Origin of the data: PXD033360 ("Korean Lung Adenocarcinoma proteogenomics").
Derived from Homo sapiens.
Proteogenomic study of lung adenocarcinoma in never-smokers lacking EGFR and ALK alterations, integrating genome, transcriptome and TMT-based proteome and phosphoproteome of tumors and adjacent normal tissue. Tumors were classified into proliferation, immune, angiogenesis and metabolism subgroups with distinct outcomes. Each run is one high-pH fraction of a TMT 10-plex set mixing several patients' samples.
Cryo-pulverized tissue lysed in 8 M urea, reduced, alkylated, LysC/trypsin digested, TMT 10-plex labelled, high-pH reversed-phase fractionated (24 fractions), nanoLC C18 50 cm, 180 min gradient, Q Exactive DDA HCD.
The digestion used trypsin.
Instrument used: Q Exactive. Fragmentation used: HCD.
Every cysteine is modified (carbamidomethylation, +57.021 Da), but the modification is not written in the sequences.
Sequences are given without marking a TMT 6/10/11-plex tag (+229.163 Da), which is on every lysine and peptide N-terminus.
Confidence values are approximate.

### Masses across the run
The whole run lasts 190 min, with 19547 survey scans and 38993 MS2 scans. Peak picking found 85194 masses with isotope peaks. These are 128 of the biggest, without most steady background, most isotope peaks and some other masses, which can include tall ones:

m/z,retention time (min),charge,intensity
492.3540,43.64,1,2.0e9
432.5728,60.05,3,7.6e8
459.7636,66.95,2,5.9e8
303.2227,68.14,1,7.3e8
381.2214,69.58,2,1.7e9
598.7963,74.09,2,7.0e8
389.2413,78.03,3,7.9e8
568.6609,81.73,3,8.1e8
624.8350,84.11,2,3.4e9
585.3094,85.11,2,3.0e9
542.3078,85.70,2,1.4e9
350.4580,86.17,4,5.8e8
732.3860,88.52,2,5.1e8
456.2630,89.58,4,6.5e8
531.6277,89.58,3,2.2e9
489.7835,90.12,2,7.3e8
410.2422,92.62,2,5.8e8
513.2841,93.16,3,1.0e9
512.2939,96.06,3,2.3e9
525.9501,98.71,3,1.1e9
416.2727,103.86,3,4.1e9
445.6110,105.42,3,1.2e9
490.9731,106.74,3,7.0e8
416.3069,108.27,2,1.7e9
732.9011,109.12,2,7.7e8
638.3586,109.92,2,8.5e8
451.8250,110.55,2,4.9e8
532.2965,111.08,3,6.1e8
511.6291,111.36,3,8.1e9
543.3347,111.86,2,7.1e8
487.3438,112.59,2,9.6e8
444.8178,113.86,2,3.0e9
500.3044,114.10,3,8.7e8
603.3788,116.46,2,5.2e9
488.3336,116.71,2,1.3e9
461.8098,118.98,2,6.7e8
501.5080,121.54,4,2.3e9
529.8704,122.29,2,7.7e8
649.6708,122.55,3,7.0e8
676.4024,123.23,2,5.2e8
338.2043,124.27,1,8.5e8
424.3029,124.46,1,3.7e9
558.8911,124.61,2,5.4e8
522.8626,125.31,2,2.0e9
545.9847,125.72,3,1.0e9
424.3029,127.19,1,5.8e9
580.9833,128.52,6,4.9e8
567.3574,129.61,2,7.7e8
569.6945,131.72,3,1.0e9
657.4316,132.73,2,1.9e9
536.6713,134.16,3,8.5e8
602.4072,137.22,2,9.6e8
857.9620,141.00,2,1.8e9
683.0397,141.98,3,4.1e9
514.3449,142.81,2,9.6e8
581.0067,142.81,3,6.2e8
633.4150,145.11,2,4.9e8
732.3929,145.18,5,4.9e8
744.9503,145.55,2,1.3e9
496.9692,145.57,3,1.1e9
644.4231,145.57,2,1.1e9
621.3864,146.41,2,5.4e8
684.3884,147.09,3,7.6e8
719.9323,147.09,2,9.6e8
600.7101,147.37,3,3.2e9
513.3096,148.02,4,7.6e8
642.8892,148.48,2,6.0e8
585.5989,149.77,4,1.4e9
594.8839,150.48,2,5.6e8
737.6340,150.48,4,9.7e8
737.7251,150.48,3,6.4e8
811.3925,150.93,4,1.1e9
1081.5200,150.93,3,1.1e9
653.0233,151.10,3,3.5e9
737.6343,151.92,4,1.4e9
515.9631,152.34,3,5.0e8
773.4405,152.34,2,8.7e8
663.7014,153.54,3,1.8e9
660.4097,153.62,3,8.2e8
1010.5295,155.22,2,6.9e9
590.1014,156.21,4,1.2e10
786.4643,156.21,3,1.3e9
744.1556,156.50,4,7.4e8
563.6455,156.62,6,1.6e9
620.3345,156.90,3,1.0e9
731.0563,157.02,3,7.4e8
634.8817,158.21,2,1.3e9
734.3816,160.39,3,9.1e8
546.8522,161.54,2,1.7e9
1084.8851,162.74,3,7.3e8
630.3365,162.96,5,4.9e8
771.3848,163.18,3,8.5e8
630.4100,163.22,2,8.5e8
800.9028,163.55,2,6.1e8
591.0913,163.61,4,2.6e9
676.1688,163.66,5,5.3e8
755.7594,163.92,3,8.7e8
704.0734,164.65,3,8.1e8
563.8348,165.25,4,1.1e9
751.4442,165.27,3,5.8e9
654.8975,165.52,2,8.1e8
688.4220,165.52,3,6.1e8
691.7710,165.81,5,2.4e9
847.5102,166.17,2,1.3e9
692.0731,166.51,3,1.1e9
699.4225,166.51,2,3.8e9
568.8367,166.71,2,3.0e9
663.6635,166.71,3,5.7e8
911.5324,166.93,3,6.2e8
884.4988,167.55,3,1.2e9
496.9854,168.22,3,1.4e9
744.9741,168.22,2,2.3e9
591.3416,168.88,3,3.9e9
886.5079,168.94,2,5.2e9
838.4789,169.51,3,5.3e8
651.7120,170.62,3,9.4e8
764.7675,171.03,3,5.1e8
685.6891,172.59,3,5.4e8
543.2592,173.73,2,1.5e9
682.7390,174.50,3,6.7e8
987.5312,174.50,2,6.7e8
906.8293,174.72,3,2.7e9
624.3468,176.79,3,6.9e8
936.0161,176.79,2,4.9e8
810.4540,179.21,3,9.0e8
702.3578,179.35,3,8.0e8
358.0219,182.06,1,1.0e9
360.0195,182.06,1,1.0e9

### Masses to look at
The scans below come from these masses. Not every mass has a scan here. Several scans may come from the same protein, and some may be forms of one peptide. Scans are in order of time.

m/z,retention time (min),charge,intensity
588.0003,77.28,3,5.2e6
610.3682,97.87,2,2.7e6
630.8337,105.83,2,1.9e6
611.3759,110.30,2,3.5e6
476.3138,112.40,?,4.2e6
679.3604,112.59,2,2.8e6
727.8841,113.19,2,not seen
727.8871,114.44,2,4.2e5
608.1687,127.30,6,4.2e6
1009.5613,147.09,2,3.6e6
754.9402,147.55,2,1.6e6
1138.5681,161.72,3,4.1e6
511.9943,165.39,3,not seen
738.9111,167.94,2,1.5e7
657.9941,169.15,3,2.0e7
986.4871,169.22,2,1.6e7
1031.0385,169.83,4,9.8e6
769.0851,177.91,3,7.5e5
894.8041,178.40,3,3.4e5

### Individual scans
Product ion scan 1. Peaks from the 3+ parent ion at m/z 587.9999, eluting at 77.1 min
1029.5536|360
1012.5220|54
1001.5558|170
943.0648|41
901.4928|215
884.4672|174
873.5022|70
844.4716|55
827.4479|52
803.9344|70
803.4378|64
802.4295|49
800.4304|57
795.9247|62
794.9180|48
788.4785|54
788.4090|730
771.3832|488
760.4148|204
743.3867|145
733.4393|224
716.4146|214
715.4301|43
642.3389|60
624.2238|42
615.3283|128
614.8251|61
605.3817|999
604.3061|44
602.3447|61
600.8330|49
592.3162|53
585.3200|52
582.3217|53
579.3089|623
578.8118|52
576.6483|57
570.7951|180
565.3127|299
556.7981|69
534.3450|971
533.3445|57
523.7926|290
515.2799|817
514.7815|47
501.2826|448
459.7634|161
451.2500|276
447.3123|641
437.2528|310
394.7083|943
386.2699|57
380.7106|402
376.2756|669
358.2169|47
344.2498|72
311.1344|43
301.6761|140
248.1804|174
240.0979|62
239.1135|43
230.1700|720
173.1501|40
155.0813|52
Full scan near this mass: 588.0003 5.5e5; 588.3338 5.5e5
Fragment matches:
376.2756 y_1 +K
447.3123 y_2 +A
534.3450 y_3 +S
605.3817 y_4 +A
733.4393 y_5 +Q
386.2699 b_1 +R
602.3447 b_3 +SE
301.6761 b_3^2
788.4090 b_5 +GE
394.7083 b_5^2
901.4928 b_6 +L
451.2500 b_6^2
1029.5536 b_7 +Q
515.2799 b_7^2
579.3089 b_8^2 +Q
614.8251 b_9^2 +A
715.4301 y_5-18
716.4146 y_5-17
358.2169 y_5-18^2
844.4716 y_6-17
585.3200 b_3-17
642.3389 b_4-17
771.3832 b_5-17
884.4672 b_6-17
1012.5220 b_7-17
570.7951 b_8-17^2
760.4148 a_5
873.5022 a_6
1001.5558 a_7
582.3217 prec-17^3
230.1700 tag ion
Proposed peptide: RSEGELQQASAK
Match confidence: 99%
Source protein: Golgin subfamily A member 4 (GOLGA4, Q13439)

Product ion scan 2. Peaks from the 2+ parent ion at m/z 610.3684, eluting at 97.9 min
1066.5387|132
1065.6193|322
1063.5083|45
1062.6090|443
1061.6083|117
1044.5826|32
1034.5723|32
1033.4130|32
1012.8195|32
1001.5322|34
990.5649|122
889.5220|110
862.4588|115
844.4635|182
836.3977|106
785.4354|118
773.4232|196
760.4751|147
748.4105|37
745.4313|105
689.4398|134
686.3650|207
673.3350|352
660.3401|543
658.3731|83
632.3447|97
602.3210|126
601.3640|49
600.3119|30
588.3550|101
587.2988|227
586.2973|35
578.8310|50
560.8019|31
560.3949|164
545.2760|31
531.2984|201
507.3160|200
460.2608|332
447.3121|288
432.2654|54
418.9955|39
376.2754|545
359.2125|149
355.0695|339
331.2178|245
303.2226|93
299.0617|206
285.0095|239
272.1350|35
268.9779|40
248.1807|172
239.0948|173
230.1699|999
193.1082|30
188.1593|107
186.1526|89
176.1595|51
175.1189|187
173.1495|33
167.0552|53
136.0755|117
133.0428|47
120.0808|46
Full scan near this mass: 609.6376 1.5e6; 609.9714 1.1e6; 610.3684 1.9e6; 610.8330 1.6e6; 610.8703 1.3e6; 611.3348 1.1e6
Fragment matches:
376.2754 y_1 +K
447.3121 y_2 +A
560.3949 y_3 +L
689.4398 y_4 +E
760.4751 y_5 +A
889.5220 y_6 +E
331.2178 b_1 +T
460.2608 b_2 +E
531.2984 b_3 +A
660.3401 b_4 +E
773.4232 b_5 +L
844.4635 b_6 +A
303.2226 a_1
432.2654 a_2
632.3447 a_4
745.4313 a_5
601.3640 prec-18^2
230.1699 tag ion
Proposed peptide: TEAELAK
Match confidence: 99%
Source protein: Nucleolar protein 14 (NOP14, P78316)
Probable co-eluting peptide: ENNVVFNR (2+), giving y_1 175.1189, b_3 587.2988, b_4 686.3650, y_6 748.4105, b_5 785.4354, y_7 862.4588

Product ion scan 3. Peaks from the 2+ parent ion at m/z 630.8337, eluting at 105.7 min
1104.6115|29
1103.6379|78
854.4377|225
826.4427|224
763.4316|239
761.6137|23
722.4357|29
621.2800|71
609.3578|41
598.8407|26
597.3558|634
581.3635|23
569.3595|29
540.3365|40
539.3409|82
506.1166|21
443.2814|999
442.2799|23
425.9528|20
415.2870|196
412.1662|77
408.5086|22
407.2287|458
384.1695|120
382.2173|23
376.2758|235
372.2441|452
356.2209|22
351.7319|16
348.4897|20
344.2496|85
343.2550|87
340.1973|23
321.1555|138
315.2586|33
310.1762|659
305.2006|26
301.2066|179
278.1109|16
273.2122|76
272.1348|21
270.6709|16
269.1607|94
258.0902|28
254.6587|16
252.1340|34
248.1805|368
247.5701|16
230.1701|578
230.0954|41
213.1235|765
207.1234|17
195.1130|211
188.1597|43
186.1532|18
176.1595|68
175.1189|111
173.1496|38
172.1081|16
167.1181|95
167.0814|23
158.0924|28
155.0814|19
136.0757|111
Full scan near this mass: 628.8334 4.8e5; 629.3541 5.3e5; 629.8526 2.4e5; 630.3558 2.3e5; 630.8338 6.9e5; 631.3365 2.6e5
Fragment matches:
213.1235 y_2 +PP
310.1762 y_3 +P
407.2287 y_4 +P
301.2066 b_1 +A
372.2441 b_2 +A
443.2814 b_3 +A
540.3365 b_4 +P
597.3558 b_5 +G
854.4377 b_7 +PC
195.1130 y_2-18
273.2122 a_1
344.2496 a_2
415.2870 a_3
569.3595 a_5
826.4427 a_7
155.0814 int(PG)
230.0954 int(PC-28)
252.1340 int(PGP)
258.0902 int(PC)
412.1662 int(PGPC)
230.1701 tag ion
Proposed peptide: AAAPGPCPPPP
Match confidence: 99%
Source protein: Transmembrane glycoprotein NMB (GPNMB, Q14956)

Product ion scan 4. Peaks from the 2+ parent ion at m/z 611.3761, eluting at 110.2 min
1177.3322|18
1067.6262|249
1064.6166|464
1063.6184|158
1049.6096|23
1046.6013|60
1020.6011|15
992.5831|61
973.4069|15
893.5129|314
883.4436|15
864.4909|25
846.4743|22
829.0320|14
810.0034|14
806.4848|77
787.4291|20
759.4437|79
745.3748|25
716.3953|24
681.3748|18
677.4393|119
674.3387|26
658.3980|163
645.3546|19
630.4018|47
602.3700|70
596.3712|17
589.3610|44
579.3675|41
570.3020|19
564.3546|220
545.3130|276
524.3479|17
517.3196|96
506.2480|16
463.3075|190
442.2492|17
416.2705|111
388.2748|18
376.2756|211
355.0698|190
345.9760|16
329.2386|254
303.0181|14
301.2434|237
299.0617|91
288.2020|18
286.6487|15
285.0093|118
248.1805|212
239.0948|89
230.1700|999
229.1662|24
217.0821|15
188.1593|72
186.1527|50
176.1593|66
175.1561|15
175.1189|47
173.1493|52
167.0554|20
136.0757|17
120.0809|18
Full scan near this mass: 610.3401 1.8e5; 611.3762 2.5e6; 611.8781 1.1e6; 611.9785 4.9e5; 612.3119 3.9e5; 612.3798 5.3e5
Fragment matches:
376.2756 y_1 +K
463.3075 y_2 +S
564.3546 y_3 +T
677.4393 y_4 +L
806.4848 y_5 +E
893.5129 y_6 +S
329.2386 b_1 +V
416.2705 b_2 +S
545.3130 b_3 +E
658.3980 b_4 +L
759.4437 b_5 +T
846.4743 b_6 +S
301.2434 a_1
388.2748 a_2
517.3196 a_3
630.4018 a_4
602.3700 prec-18^2
217.0821 int(SE)
230.1700 tag ion
Proposed peptide: VSELTSK
Match confidence: 99%
Source protein: Golgin subfamily A member 4 (GOLGA4, Q13439)

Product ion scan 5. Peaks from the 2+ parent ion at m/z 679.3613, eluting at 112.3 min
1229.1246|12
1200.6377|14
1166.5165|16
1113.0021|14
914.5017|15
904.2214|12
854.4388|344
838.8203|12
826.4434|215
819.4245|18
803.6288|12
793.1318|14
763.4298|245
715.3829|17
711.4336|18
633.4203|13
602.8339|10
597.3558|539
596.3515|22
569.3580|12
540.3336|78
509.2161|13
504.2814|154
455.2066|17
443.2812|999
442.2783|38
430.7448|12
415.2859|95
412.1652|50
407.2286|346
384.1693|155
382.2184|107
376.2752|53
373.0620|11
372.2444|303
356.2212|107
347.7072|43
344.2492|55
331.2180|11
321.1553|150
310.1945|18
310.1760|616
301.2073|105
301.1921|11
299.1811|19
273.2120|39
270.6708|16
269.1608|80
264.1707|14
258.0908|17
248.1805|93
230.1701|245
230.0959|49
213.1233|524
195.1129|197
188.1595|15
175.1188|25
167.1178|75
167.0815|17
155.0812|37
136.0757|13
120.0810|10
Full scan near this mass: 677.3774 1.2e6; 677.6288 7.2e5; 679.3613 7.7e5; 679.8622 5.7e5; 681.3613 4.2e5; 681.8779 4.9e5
Compared with scan 3, the neutral mass is about 97.06 Da heavier. The peaks in common include scan 3's b_2, b_3, b_4, b_5, b_7, y_2, y_3 and y_4.
Fragment matches:
213.1233 y_2 +PP
310.1760 y_3 +P
407.2286 y_4 +P
504.2814 y_5 +P
301.2073 b_1 +A
372.2444 b_2 +A
443.2812 b_3 +A
540.3336 b_4 +P
597.3558 b_5 +G
854.4388 b_7 +PC
195.1129 y_2-18
273.2120 a_1
344.2492 a_2
415.2859 a_3
569.3580 a_5
826.4434 a_7
155.0812 int(PG)
230.0959 int(PC-28)
258.0908 int(PC)
412.1652 int(PGPC)
509.2161 int(PGPCP)
230.1701 tag ion
Proposed peptide: AAAPGPCPPPPP
Match confidence: 99%
Source protein: Transmembrane glycoprotein NMB (GPNMB, Q14956)

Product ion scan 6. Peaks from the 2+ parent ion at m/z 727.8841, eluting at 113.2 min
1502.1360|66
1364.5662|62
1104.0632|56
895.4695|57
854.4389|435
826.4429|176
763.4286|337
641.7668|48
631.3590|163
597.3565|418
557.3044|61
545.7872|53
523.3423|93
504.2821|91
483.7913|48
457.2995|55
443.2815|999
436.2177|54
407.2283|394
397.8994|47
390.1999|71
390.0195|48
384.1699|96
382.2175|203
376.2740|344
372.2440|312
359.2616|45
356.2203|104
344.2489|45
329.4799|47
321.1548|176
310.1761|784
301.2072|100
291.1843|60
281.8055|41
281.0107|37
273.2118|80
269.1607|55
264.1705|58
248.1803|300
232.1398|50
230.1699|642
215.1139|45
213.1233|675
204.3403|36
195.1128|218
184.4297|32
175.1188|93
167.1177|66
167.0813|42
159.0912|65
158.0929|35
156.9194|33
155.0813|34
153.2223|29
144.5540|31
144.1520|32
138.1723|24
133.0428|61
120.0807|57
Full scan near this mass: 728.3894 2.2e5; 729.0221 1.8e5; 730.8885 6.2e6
Compared with scan 5, the neutral mass is about 97.05 Da heavier. Recurring here: scan 5's b_2, b_3, b_5, b_7, y_2, y_3, y_4 and y_5.
Fragment matches:
213.1233 y_2 +PP
310.1761 y_3 +P
407.2283 y_4 +P
504.2821 y_5 +P
301.2072 b_1 +A
372.2440 b_2 +A
443.2815 b_3 +A
597.3565 b_5 +PG
854.4389 b_7 +PC
195.1128 y_2-18
273.2118 a_1
344.2489 a_2
826.4429 a_7
155.0813 int(PG)
133.0428 immonium C(cam)
230.1699 tag ion
Proposed peptide: AAAPGPCPPPPPP
Match confidence: 99%
Source protein: Transmembrane glycoprotein NMB (GPNMB, Q14956)

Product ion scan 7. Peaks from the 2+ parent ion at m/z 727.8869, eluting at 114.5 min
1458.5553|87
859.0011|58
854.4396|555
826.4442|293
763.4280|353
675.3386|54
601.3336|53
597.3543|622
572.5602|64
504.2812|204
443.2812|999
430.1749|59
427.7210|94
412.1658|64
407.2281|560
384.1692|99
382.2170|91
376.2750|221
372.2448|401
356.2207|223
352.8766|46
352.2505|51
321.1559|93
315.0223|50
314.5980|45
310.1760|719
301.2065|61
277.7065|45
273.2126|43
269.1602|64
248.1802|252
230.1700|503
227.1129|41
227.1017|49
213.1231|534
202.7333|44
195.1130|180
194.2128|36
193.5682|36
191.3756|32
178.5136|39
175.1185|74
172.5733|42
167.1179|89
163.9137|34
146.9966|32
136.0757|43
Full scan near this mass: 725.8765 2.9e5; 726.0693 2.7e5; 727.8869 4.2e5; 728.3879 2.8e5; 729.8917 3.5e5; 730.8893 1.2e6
The same precursor as scan 6. Shared peaks include scan 6's b_2, b_3, b_5, b_7, y_2, y_3, y_4 and y_5.
Fragment matches:
213.1231 y_2 +PP
310.1760 y_3 +P
407.2281 y_4 +P
504.2812 y_5 +P
601.3336 y_6 +P
301.2065 b_1 +A
372.2448 b_2 +A
443.2812 b_3 +A
597.3543 b_5 +PG
854.4396 b_7 +PC
195.1130 y_2-18
273.2126 a_1
826.4442 a_7
412.1658 int(PGPC)
230.1700 tag ion
Proposed peptide: AAAPGPCPPPPPP
Match confidence: 99%
Source protein: Transmembrane glycoprotein NMB (GPNMB, Q14956)

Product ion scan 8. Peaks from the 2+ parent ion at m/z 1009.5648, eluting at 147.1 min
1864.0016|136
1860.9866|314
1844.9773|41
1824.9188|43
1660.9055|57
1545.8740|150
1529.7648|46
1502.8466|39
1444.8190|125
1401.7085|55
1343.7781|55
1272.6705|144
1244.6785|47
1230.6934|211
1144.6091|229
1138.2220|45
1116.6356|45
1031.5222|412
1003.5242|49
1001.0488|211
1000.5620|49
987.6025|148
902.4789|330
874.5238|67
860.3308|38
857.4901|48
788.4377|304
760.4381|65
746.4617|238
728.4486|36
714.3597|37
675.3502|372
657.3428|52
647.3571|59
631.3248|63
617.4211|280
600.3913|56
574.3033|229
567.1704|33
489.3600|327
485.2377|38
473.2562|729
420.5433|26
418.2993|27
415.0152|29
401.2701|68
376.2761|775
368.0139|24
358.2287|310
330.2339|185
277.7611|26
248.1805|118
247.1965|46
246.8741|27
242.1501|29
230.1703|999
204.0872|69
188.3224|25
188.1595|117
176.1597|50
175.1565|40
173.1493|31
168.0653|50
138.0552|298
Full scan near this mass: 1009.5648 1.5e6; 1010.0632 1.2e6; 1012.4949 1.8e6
Fragment matches:
376.2761 y_1 +K
489.3600 y_2 +L
617.4211 y_3 +Q
746.4617 y_4 +E
874.5238 y_5 +Q
987.6025 y_6 +L
1116.6356 y_7 +E
1230.6934 y_8 +N
1343.7781 y_9 +L
1444.8190 y_10 +T
1545.8740 y_11 +T
1660.9055 y_12 +D
358.2287 b_1 +Q
473.2562 b_2 +D
574.3033 b_3 +T
675.3502 b_4 +T
788.4377 b_5 +L
902.4789 b_6 +N
1031.5222 b_7 +E
1144.6091 b_8 +L
1272.6705 b_9 +Q
1401.7085 b_10 +E
1529.7648 b_11 +Q
600.3913 y_3-17
728.4486 y_4-18
857.4901 y_5-17
657.3428 b_4-18
330.2339 a_1
647.3571 a_4
760.4381 a_5
1003.5242 a_7
1000.5620 prec-18^2
1001.0488 prec-17^2
242.1501 int(LQ)
485.2377 int(NELQ)
230.1703 tag ion
Proposed peptide: QDTTLNELQEQLK
Match confidence: 99%
Source protein: Golgin subfamily A member 4 (GOLGA4, Q13439)

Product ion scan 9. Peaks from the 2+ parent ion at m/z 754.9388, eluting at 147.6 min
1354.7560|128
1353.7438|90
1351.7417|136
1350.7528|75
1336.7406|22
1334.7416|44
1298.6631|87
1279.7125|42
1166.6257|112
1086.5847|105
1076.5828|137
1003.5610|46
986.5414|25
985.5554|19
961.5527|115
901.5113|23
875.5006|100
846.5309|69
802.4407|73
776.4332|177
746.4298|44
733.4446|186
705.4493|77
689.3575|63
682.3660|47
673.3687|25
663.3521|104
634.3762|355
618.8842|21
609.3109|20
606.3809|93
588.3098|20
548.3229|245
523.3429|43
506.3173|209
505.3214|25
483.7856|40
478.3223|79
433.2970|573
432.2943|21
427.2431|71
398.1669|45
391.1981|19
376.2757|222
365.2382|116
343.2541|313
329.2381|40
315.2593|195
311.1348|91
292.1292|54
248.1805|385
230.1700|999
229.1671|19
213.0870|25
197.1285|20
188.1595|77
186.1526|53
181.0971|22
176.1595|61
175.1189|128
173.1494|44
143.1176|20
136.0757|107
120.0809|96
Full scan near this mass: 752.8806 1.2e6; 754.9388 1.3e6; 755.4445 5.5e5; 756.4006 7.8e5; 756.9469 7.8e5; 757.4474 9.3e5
Fragment matches:
376.2757 y_1 +K
433.2970 y_2 +G
548.3229 y_3 +D
663.3521 y_4 +D
776.4332 y_5 +L
875.5006 y_6 +V
1003.5610 y_7 +Q
1166.6257 y_8 +Y
343.2541 b_1 +L
506.3173 b_2 +Y
634.3762 b_3 +Q
733.4446 b_4 +V
846.5309 b_5 +L
961.5527 b_6 +D
1076.5828 b_7 +D
985.5554 y_7-18
986.5414 y_7-17
315.2593 a_1
478.3223 a_2
606.3809 a_3
705.4493 a_4
746.4298 prec-17^2
292.1292 int(YQ)
391.1981 int(YQV)
136.0757 immonium Y
230.1700 tag ion
Proposed peptide: LYQVLDDGK
Match confidence: 99%
Source protein: Nesprin-1 (SYNE1, Q8NF91)

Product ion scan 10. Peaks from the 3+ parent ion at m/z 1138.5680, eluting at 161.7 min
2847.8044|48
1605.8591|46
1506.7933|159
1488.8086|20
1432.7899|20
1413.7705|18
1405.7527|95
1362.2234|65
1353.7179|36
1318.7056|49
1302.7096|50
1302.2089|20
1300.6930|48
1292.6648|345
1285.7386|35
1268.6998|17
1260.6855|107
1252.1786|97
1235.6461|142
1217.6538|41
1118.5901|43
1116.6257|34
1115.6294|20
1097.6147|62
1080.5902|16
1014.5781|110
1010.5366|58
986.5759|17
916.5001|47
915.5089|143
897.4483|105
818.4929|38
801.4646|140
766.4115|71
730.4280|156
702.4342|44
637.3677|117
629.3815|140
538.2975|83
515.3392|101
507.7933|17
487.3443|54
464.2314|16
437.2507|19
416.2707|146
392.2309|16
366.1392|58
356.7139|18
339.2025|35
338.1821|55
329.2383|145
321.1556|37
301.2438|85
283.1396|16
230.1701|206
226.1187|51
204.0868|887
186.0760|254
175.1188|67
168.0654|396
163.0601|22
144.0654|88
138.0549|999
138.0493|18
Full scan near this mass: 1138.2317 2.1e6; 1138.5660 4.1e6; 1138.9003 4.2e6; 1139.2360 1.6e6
Fragment matches:
175.1188 y_1 +R
338.1821 y_2 +Y
437.2507 y_3 +V
538.2975 y_4 +T
637.3677 y_5 +V
766.4115 y_6 +E
897.4483 y_7 +M
1010.5366 y_8 +L
1235.6461 y_10 +PQ
1292.6648 y_11 +G
1405.7527 y_12 +L
1506.7933 y_13 +T
1605.8591 y_14 +V
329.2383 b_1 +V
416.2707 b_2 +S
515.3392 b_3 +V
629.3815 b_4 +N
730.4280 b_5 +T
801.4646 b_6 +A
915.5089 b_7 +N
1014.5781 b_8 +V
1115.6294 b_9 +T
1285.7386 b_11 +LG
321.1556 y_2-17
1097.6147 b_9-18
1268.6998 b_11-17
301.2438 a_1
487.3443 a_3
702.4342 a_5
986.5759 a_8
138.0549 ox HexNAc fragment
144.0654 ox HexNAc fragment
168.0654 ox HexNAc-2H2O
186.0760 ox HexNAc-H2O
204.0868 ox HexNAc
366.1392 ox HexHexNAc
1260.6855 Y0^2
1362.2234 Y1^2
226.1187 int(PQ)
283.1396 int(GPQ)
339.2025 int(PQL)
230.1701 tag ion
1116.6257 b_9 isotope
Proposed peptide: VSVNTAN[Glycan:HexNAc2Hex3]VTLGPQLMEVTVYR picked at isotope +1
Match confidence: 90%
Source protein: Transmembrane glycoprotein NMB (GPNMB, Q14956)

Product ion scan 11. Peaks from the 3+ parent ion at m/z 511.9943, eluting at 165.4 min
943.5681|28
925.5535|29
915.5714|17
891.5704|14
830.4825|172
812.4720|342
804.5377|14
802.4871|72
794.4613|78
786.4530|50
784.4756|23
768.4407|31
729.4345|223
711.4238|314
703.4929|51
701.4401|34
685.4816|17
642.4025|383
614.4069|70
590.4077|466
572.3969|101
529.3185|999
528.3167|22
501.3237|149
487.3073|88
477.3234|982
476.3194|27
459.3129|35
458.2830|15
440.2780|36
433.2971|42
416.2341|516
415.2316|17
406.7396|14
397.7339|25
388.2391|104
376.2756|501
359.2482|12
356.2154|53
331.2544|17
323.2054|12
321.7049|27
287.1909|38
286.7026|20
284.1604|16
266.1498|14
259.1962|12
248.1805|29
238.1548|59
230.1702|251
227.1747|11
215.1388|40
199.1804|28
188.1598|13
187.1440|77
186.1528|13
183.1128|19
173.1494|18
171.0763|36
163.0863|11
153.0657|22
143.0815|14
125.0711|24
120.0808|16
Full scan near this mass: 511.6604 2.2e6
Fragment matches:
376.2756 y_1 +K
477.3234 y_2 +T
590.4077 y_3 +L
703.4929 y_4 +L
804.5377 y_5 +T
891.5704 y_6 +S
287.1909 b_1 +G
416.2341 b_2 +E
529.3185 b_3 +L
642.4025 b_4 +L
729.4345 b_5 +S
830.4825 b_6 +T
943.5681 b_7 +L
359.2482 y_1-17
459.3129 y_2-18
572.3969 y_3-18
286.7026 y_3-18^2
685.4816 y_4-18
711.4238 b_5-18
812.4720 b_6-18
925.5535 b_7-18
259.1962 a_1
388.2391 a_2
501.3237 a_3
614.4069 a_4
701.4401 a_5
802.4871 a_6
915.5714 a_7
187.1440 int(TL-28)
199.1804 int(LL-28)
215.1388 int(TL)
227.1747 int(LL)
356.2154 int(ELL)
230.1702 tag ion
Proposed peptide: GELLSTLLTK picked at isotope +1
Match confidence: 99%
Source protein: Nesprin-1 (SYNE1, Q8NF91)

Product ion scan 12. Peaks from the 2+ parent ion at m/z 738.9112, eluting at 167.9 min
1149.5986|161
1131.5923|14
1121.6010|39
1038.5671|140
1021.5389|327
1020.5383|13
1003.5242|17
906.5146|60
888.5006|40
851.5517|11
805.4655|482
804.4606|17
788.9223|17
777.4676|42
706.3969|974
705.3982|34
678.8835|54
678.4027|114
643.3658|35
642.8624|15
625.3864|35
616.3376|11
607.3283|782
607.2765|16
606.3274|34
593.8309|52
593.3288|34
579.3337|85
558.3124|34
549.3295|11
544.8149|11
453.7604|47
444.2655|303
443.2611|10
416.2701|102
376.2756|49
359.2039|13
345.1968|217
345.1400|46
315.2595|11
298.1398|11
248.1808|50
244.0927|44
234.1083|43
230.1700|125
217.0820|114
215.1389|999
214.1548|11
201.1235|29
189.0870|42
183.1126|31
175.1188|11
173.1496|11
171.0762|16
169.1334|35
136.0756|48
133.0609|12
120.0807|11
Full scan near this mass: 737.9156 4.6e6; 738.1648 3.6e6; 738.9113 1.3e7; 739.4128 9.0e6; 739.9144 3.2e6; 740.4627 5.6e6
Fragment matches:
215.1389 y_2 +PV
345.1968 b_1 +D
444.2655 b_2 +V
607.3283 b_3 +Y
706.3969 b_4 +V
805.4655 b_5 +V
906.5146 b_6 +T
1021.5389 b_7 +D
1149.5986 b_8 +Q
888.5006 b_6-18
1003.5242 b_7-18
1131.5923 b_8-18
416.2701 a_2
579.3337 a_3
678.4027 a_4
777.4676 a_5
1121.6010 a_8
183.1126 int(VT-18)
189.0870 int(TD-28)
201.1235 int(VT)
217.0820 int(TD)
244.0927 int(DQ)
345.1400 int(TDQ)
136.0756 immonium Y
230.1700 tag ion
Proposed peptide: DVYVVTDQIPV
Match confidence: 99%
Source protein: Transmembrane glycoprotein NMB (GPNMB, Q14956)

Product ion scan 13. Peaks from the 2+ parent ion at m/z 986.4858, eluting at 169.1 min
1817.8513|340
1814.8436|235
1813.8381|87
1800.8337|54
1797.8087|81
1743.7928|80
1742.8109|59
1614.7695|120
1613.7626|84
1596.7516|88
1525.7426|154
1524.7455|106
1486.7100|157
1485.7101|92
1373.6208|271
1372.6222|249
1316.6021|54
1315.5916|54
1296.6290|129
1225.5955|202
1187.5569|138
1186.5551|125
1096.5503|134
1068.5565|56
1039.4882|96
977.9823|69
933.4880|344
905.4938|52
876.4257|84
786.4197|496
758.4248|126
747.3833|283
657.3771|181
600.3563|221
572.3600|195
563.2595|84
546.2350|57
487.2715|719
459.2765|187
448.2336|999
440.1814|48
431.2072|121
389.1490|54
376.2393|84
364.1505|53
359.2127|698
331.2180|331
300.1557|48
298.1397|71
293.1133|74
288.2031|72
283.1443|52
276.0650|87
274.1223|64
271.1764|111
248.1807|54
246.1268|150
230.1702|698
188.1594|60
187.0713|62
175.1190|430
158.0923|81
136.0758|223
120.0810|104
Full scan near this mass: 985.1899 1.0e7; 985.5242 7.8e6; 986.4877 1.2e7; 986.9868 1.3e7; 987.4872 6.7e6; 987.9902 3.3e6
Fragment matches:
175.1190 y_1 +R
288.2031 y_2 +L
448.2336 y_3 +C
563.2595 y_4 +D
747.3833 y_6 +AL
876.4257 y_7 +E
1039.4882 y_8 +Y
1186.5551 y_9 +F
1315.5916 y_10 +E
1372.6222 y_11 +G
1485.7101 y_12 +L
1613.7626 y_13 +Q
359.2127 b_1 +E
487.2715 b_2 +Q
600.3563 b_3 +L
657.3771 b_4 +G
786.4197 b_5 +E
933.4880 b_6 +F
1096.5503 b_7 +Y
1225.5955 b_8 +E
1296.6290 b_9 +A
1524.7455 b_11 +LD
158.0923 y_1-17
271.1764 y_2-17
431.2072 y_3-17
546.2350 y_4-17
331.2180 a_1
459.2765 a_2
572.3600 a_3
758.4248 a_5
905.4938 a_6
1068.5565 a_7
977.9823 prec-17^2
187.0713 int(GE)
246.1268 int(CL-28)
274.1223 int(CL)
276.0650 int(DC)
293.1133 int(YE)
300.1557 int(LGE)
364.1505 int(YEA)
389.1490 int(LDC)
440.1814 int(EFY)
120.0810 immonium F
136.0758 immonium Y
230.1702 tag ion
1187.5569 y_9 isotope
1316.6021 y_10 isotope
1373.6208 y_11 isotope
1486.7100 y_12 isotope
1525.7426 b_11 isotope
1614.7695 y_13 isotope
Proposed peptide: EQLGEFYEALDCLR
Match confidence: 99%
Source protein: Alpha-1-acid glycoprotein 1 (ORM1, P02763)

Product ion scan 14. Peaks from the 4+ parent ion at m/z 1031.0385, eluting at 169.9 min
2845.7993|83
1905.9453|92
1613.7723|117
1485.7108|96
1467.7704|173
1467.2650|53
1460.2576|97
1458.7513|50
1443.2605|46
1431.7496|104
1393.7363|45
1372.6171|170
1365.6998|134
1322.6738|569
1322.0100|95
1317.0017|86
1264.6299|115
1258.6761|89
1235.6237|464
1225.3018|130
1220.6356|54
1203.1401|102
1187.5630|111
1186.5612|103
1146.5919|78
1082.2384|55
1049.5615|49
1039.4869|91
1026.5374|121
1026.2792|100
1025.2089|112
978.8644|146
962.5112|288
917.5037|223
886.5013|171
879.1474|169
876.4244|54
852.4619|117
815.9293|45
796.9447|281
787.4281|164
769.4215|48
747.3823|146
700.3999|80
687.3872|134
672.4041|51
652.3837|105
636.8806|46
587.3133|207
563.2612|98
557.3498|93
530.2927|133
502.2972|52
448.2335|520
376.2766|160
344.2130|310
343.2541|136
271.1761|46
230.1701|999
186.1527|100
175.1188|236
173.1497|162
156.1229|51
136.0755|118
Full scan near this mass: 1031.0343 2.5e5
Fragment matches:
175.1188 y_1 +R
448.2335 y_3 +CL
563.2612 y_4 +D
747.3823 y_6 +AL
876.4244 y_7 +E
1039.4869 y_8 +Y
1186.5612 y_9 +F
1372.6171 y_11 +GE
1485.7108 y_12 +L
1613.7723 y_13 +Q
1264.6299 y_19^2
1443.2605 y_20^2 +K
962.5112 y_20^3
344.2130 b_1 +N
530.2927 b_2 +W
587.3133 b_3 +G
700.3999 b_4 +L
787.4281 b_5 +S
886.5013 b_6 +V
1049.5615 b_7 +Y
1235.6237 b_9 +AD
796.9447 b_10^2 +K
879.1474 b_17^3
978.8644 b_20^3 +LGE
1082.2384 b_22^3 +FY
271.1761 y_2-17
769.4215 b_5-18
502.2972 a_2
672.4041 a_4
1026.2792 prec-18^4
1026.5374 prec-17^4
136.0755 immonium Y
230.1701 tag ion
1187.5630 y_9 isotope
Proposed peptide: NWGLSVYADKPETTKEQLGEFYEALDCLR picked at isotope +1
Match confidence: 99%
Source protein: Alpha-1-acid glycoprotein 1 (ORM1, P02763)

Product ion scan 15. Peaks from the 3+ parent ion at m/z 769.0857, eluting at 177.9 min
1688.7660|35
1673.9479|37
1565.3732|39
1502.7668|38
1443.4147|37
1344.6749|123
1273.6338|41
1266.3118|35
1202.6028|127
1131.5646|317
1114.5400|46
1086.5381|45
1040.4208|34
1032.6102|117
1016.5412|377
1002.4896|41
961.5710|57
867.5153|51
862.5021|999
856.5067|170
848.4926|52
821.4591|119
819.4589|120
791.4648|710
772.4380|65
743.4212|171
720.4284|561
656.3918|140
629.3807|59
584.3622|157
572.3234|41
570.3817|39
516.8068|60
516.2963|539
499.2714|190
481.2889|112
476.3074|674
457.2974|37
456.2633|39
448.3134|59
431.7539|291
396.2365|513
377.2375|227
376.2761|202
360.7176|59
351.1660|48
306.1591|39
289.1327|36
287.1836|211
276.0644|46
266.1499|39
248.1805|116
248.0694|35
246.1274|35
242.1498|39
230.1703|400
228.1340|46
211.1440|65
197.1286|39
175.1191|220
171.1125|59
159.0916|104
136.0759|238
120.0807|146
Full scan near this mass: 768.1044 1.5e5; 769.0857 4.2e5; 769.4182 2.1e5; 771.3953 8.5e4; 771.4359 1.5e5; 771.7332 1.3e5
Fragment matches:
175.1191 y_1 +R
306.1591 y_2 +M
516.2963 y_4 +PL
629.3807 y_5 +I
743.4212 y_6 +N
856.5067 y_7 +I
1016.5412 y_8 +C
1131.5646 y_9 +N[Deamidated]
1202.6028 y_10 +A
1273.6338 y_11 +A
1344.6749 y_12 +A
377.2375 b_1 +F
476.3074 b_2 +V
720.4284 b_4 +PF
791.4648 b_5 +A
862.5021 b_6 +A
961.5710 b_7 +V
1032.6102 b_8 +A
289.1327 y_2-17
499.2714 y_4-17
1114.5400 y_9-17
448.3134 a_2
171.1125 int(AV)
197.1286 int(VP)
211.1440 int(IP)
228.1340 int(IN)
242.1498 int(AAV)
248.0694 int(N[Deamidated]C-28)
276.0644 int(N[Deamidated]C)
120.0807 immonium F
230.1703 tag ion
Proposed peptide: FVPFAAVAAAN[Deamidated]CINIPLMR
Match confidence: 99%
Source protein: Sideroflexin-1 (SFXN1, Q9H9B4) (or a close relative)

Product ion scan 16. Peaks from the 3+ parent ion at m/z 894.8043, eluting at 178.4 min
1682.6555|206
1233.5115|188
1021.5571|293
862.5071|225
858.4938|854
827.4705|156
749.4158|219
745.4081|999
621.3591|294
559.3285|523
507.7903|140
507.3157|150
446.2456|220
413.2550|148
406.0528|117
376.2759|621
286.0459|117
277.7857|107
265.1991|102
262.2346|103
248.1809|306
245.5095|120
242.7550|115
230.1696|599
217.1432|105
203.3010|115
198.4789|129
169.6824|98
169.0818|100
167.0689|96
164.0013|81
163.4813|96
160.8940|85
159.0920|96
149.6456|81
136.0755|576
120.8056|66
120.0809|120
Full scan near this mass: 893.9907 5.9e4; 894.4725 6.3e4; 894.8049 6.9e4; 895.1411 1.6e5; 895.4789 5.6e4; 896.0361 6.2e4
Fragment matches:
376.2759 y_1 +K
507.3157 y_2 +M
621.3591 y_3 +N
749.4158 y_4 +Q
862.5071 y_5 +L
446.2456 b_2 +SE
559.3285 b_3 +L
745.4081 b_4 +W
858.4938 b_5 +I
1021.5571 b_6 +Y
413.2550 int(LWI)
136.0755 immonium Y
159.0920 immonium W
230.1696 tag ion
Proposed peptide: SELWIYLQDADQQLQNMK picked at isotope +1
Match confidence: 95%
Source protein: Nesprin-1 (SYNE1, Q8NF91)

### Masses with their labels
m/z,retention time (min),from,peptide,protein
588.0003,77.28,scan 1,RSEGELQQASAK,GOLGA4
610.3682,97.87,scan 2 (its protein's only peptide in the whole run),TEAELAK,NOP14 (rests on one peptide)
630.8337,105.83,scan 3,AAAPGPCPPPP,GPNMB
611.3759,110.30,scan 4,VSELTSK,GOLGA4
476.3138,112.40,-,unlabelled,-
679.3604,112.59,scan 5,AAAPGPCPPPPP,GPNMB
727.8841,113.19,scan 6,AAAPGPCPPPPPP,GPNMB
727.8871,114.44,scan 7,AAAPGPCPPPPPP,GPNMB
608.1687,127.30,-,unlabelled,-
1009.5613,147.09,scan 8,QDTTLNELQEQLK,GOLGA4
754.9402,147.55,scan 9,LYQVLDDGK,SYNE1
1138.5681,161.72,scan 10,VSVNTAN[Glycan:HexNAc2Hex3]VTLGPQLMEVTVYR picked at isotope +1,GPNMB
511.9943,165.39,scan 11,GELLSTLLTK picked at isotope +1,SYNE1
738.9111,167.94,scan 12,DVYVVTDQIPV,GPNMB
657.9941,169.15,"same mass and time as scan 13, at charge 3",EQLGEFYEALDCLR,ORM1
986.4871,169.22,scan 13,EQLGEFYEALDCLR,ORM1
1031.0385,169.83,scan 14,NWGLSVYADKPETTKEQLGEFYEALDCLR picked at isotope +1,ORM1
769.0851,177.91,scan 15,FVPFAAVAAAN[Deamidated]CINIPLMR,SFXN1 (or a close relative)
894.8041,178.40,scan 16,SELWIYLQDADQQLQNMK picked at isotope +1,SYNE1

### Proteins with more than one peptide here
- Scans 1, 4 and 8: 3 peptides of Golgin subfamily A member 4 (GOLGA4, Q13439). These scans cover residues 788-799, 1104-1116 and 1171-1177 of its 2230 residues.
- Scans 3, 5, 6, 7, 10 and 12: 5 peptides of Transmembrane glycoprotein NMB (GPNMB, Q14956). These scans cover residues 194-214, 228-238 and 317-329 of its 572 residues.
- Scans 9, 11 and 16: 3 peptides of Nesprin-1 (SYNE1, Q8NF91). These scans cover residues 3128-3137, 4140-4157 and 6746-6754 of its 8797 residues.
- Scans 13 and 14: 2 peptides of Alpha-1-acid glycoprotein 1 (ORM1, P02763). These scans cover residues 139-167 of its 201 residues.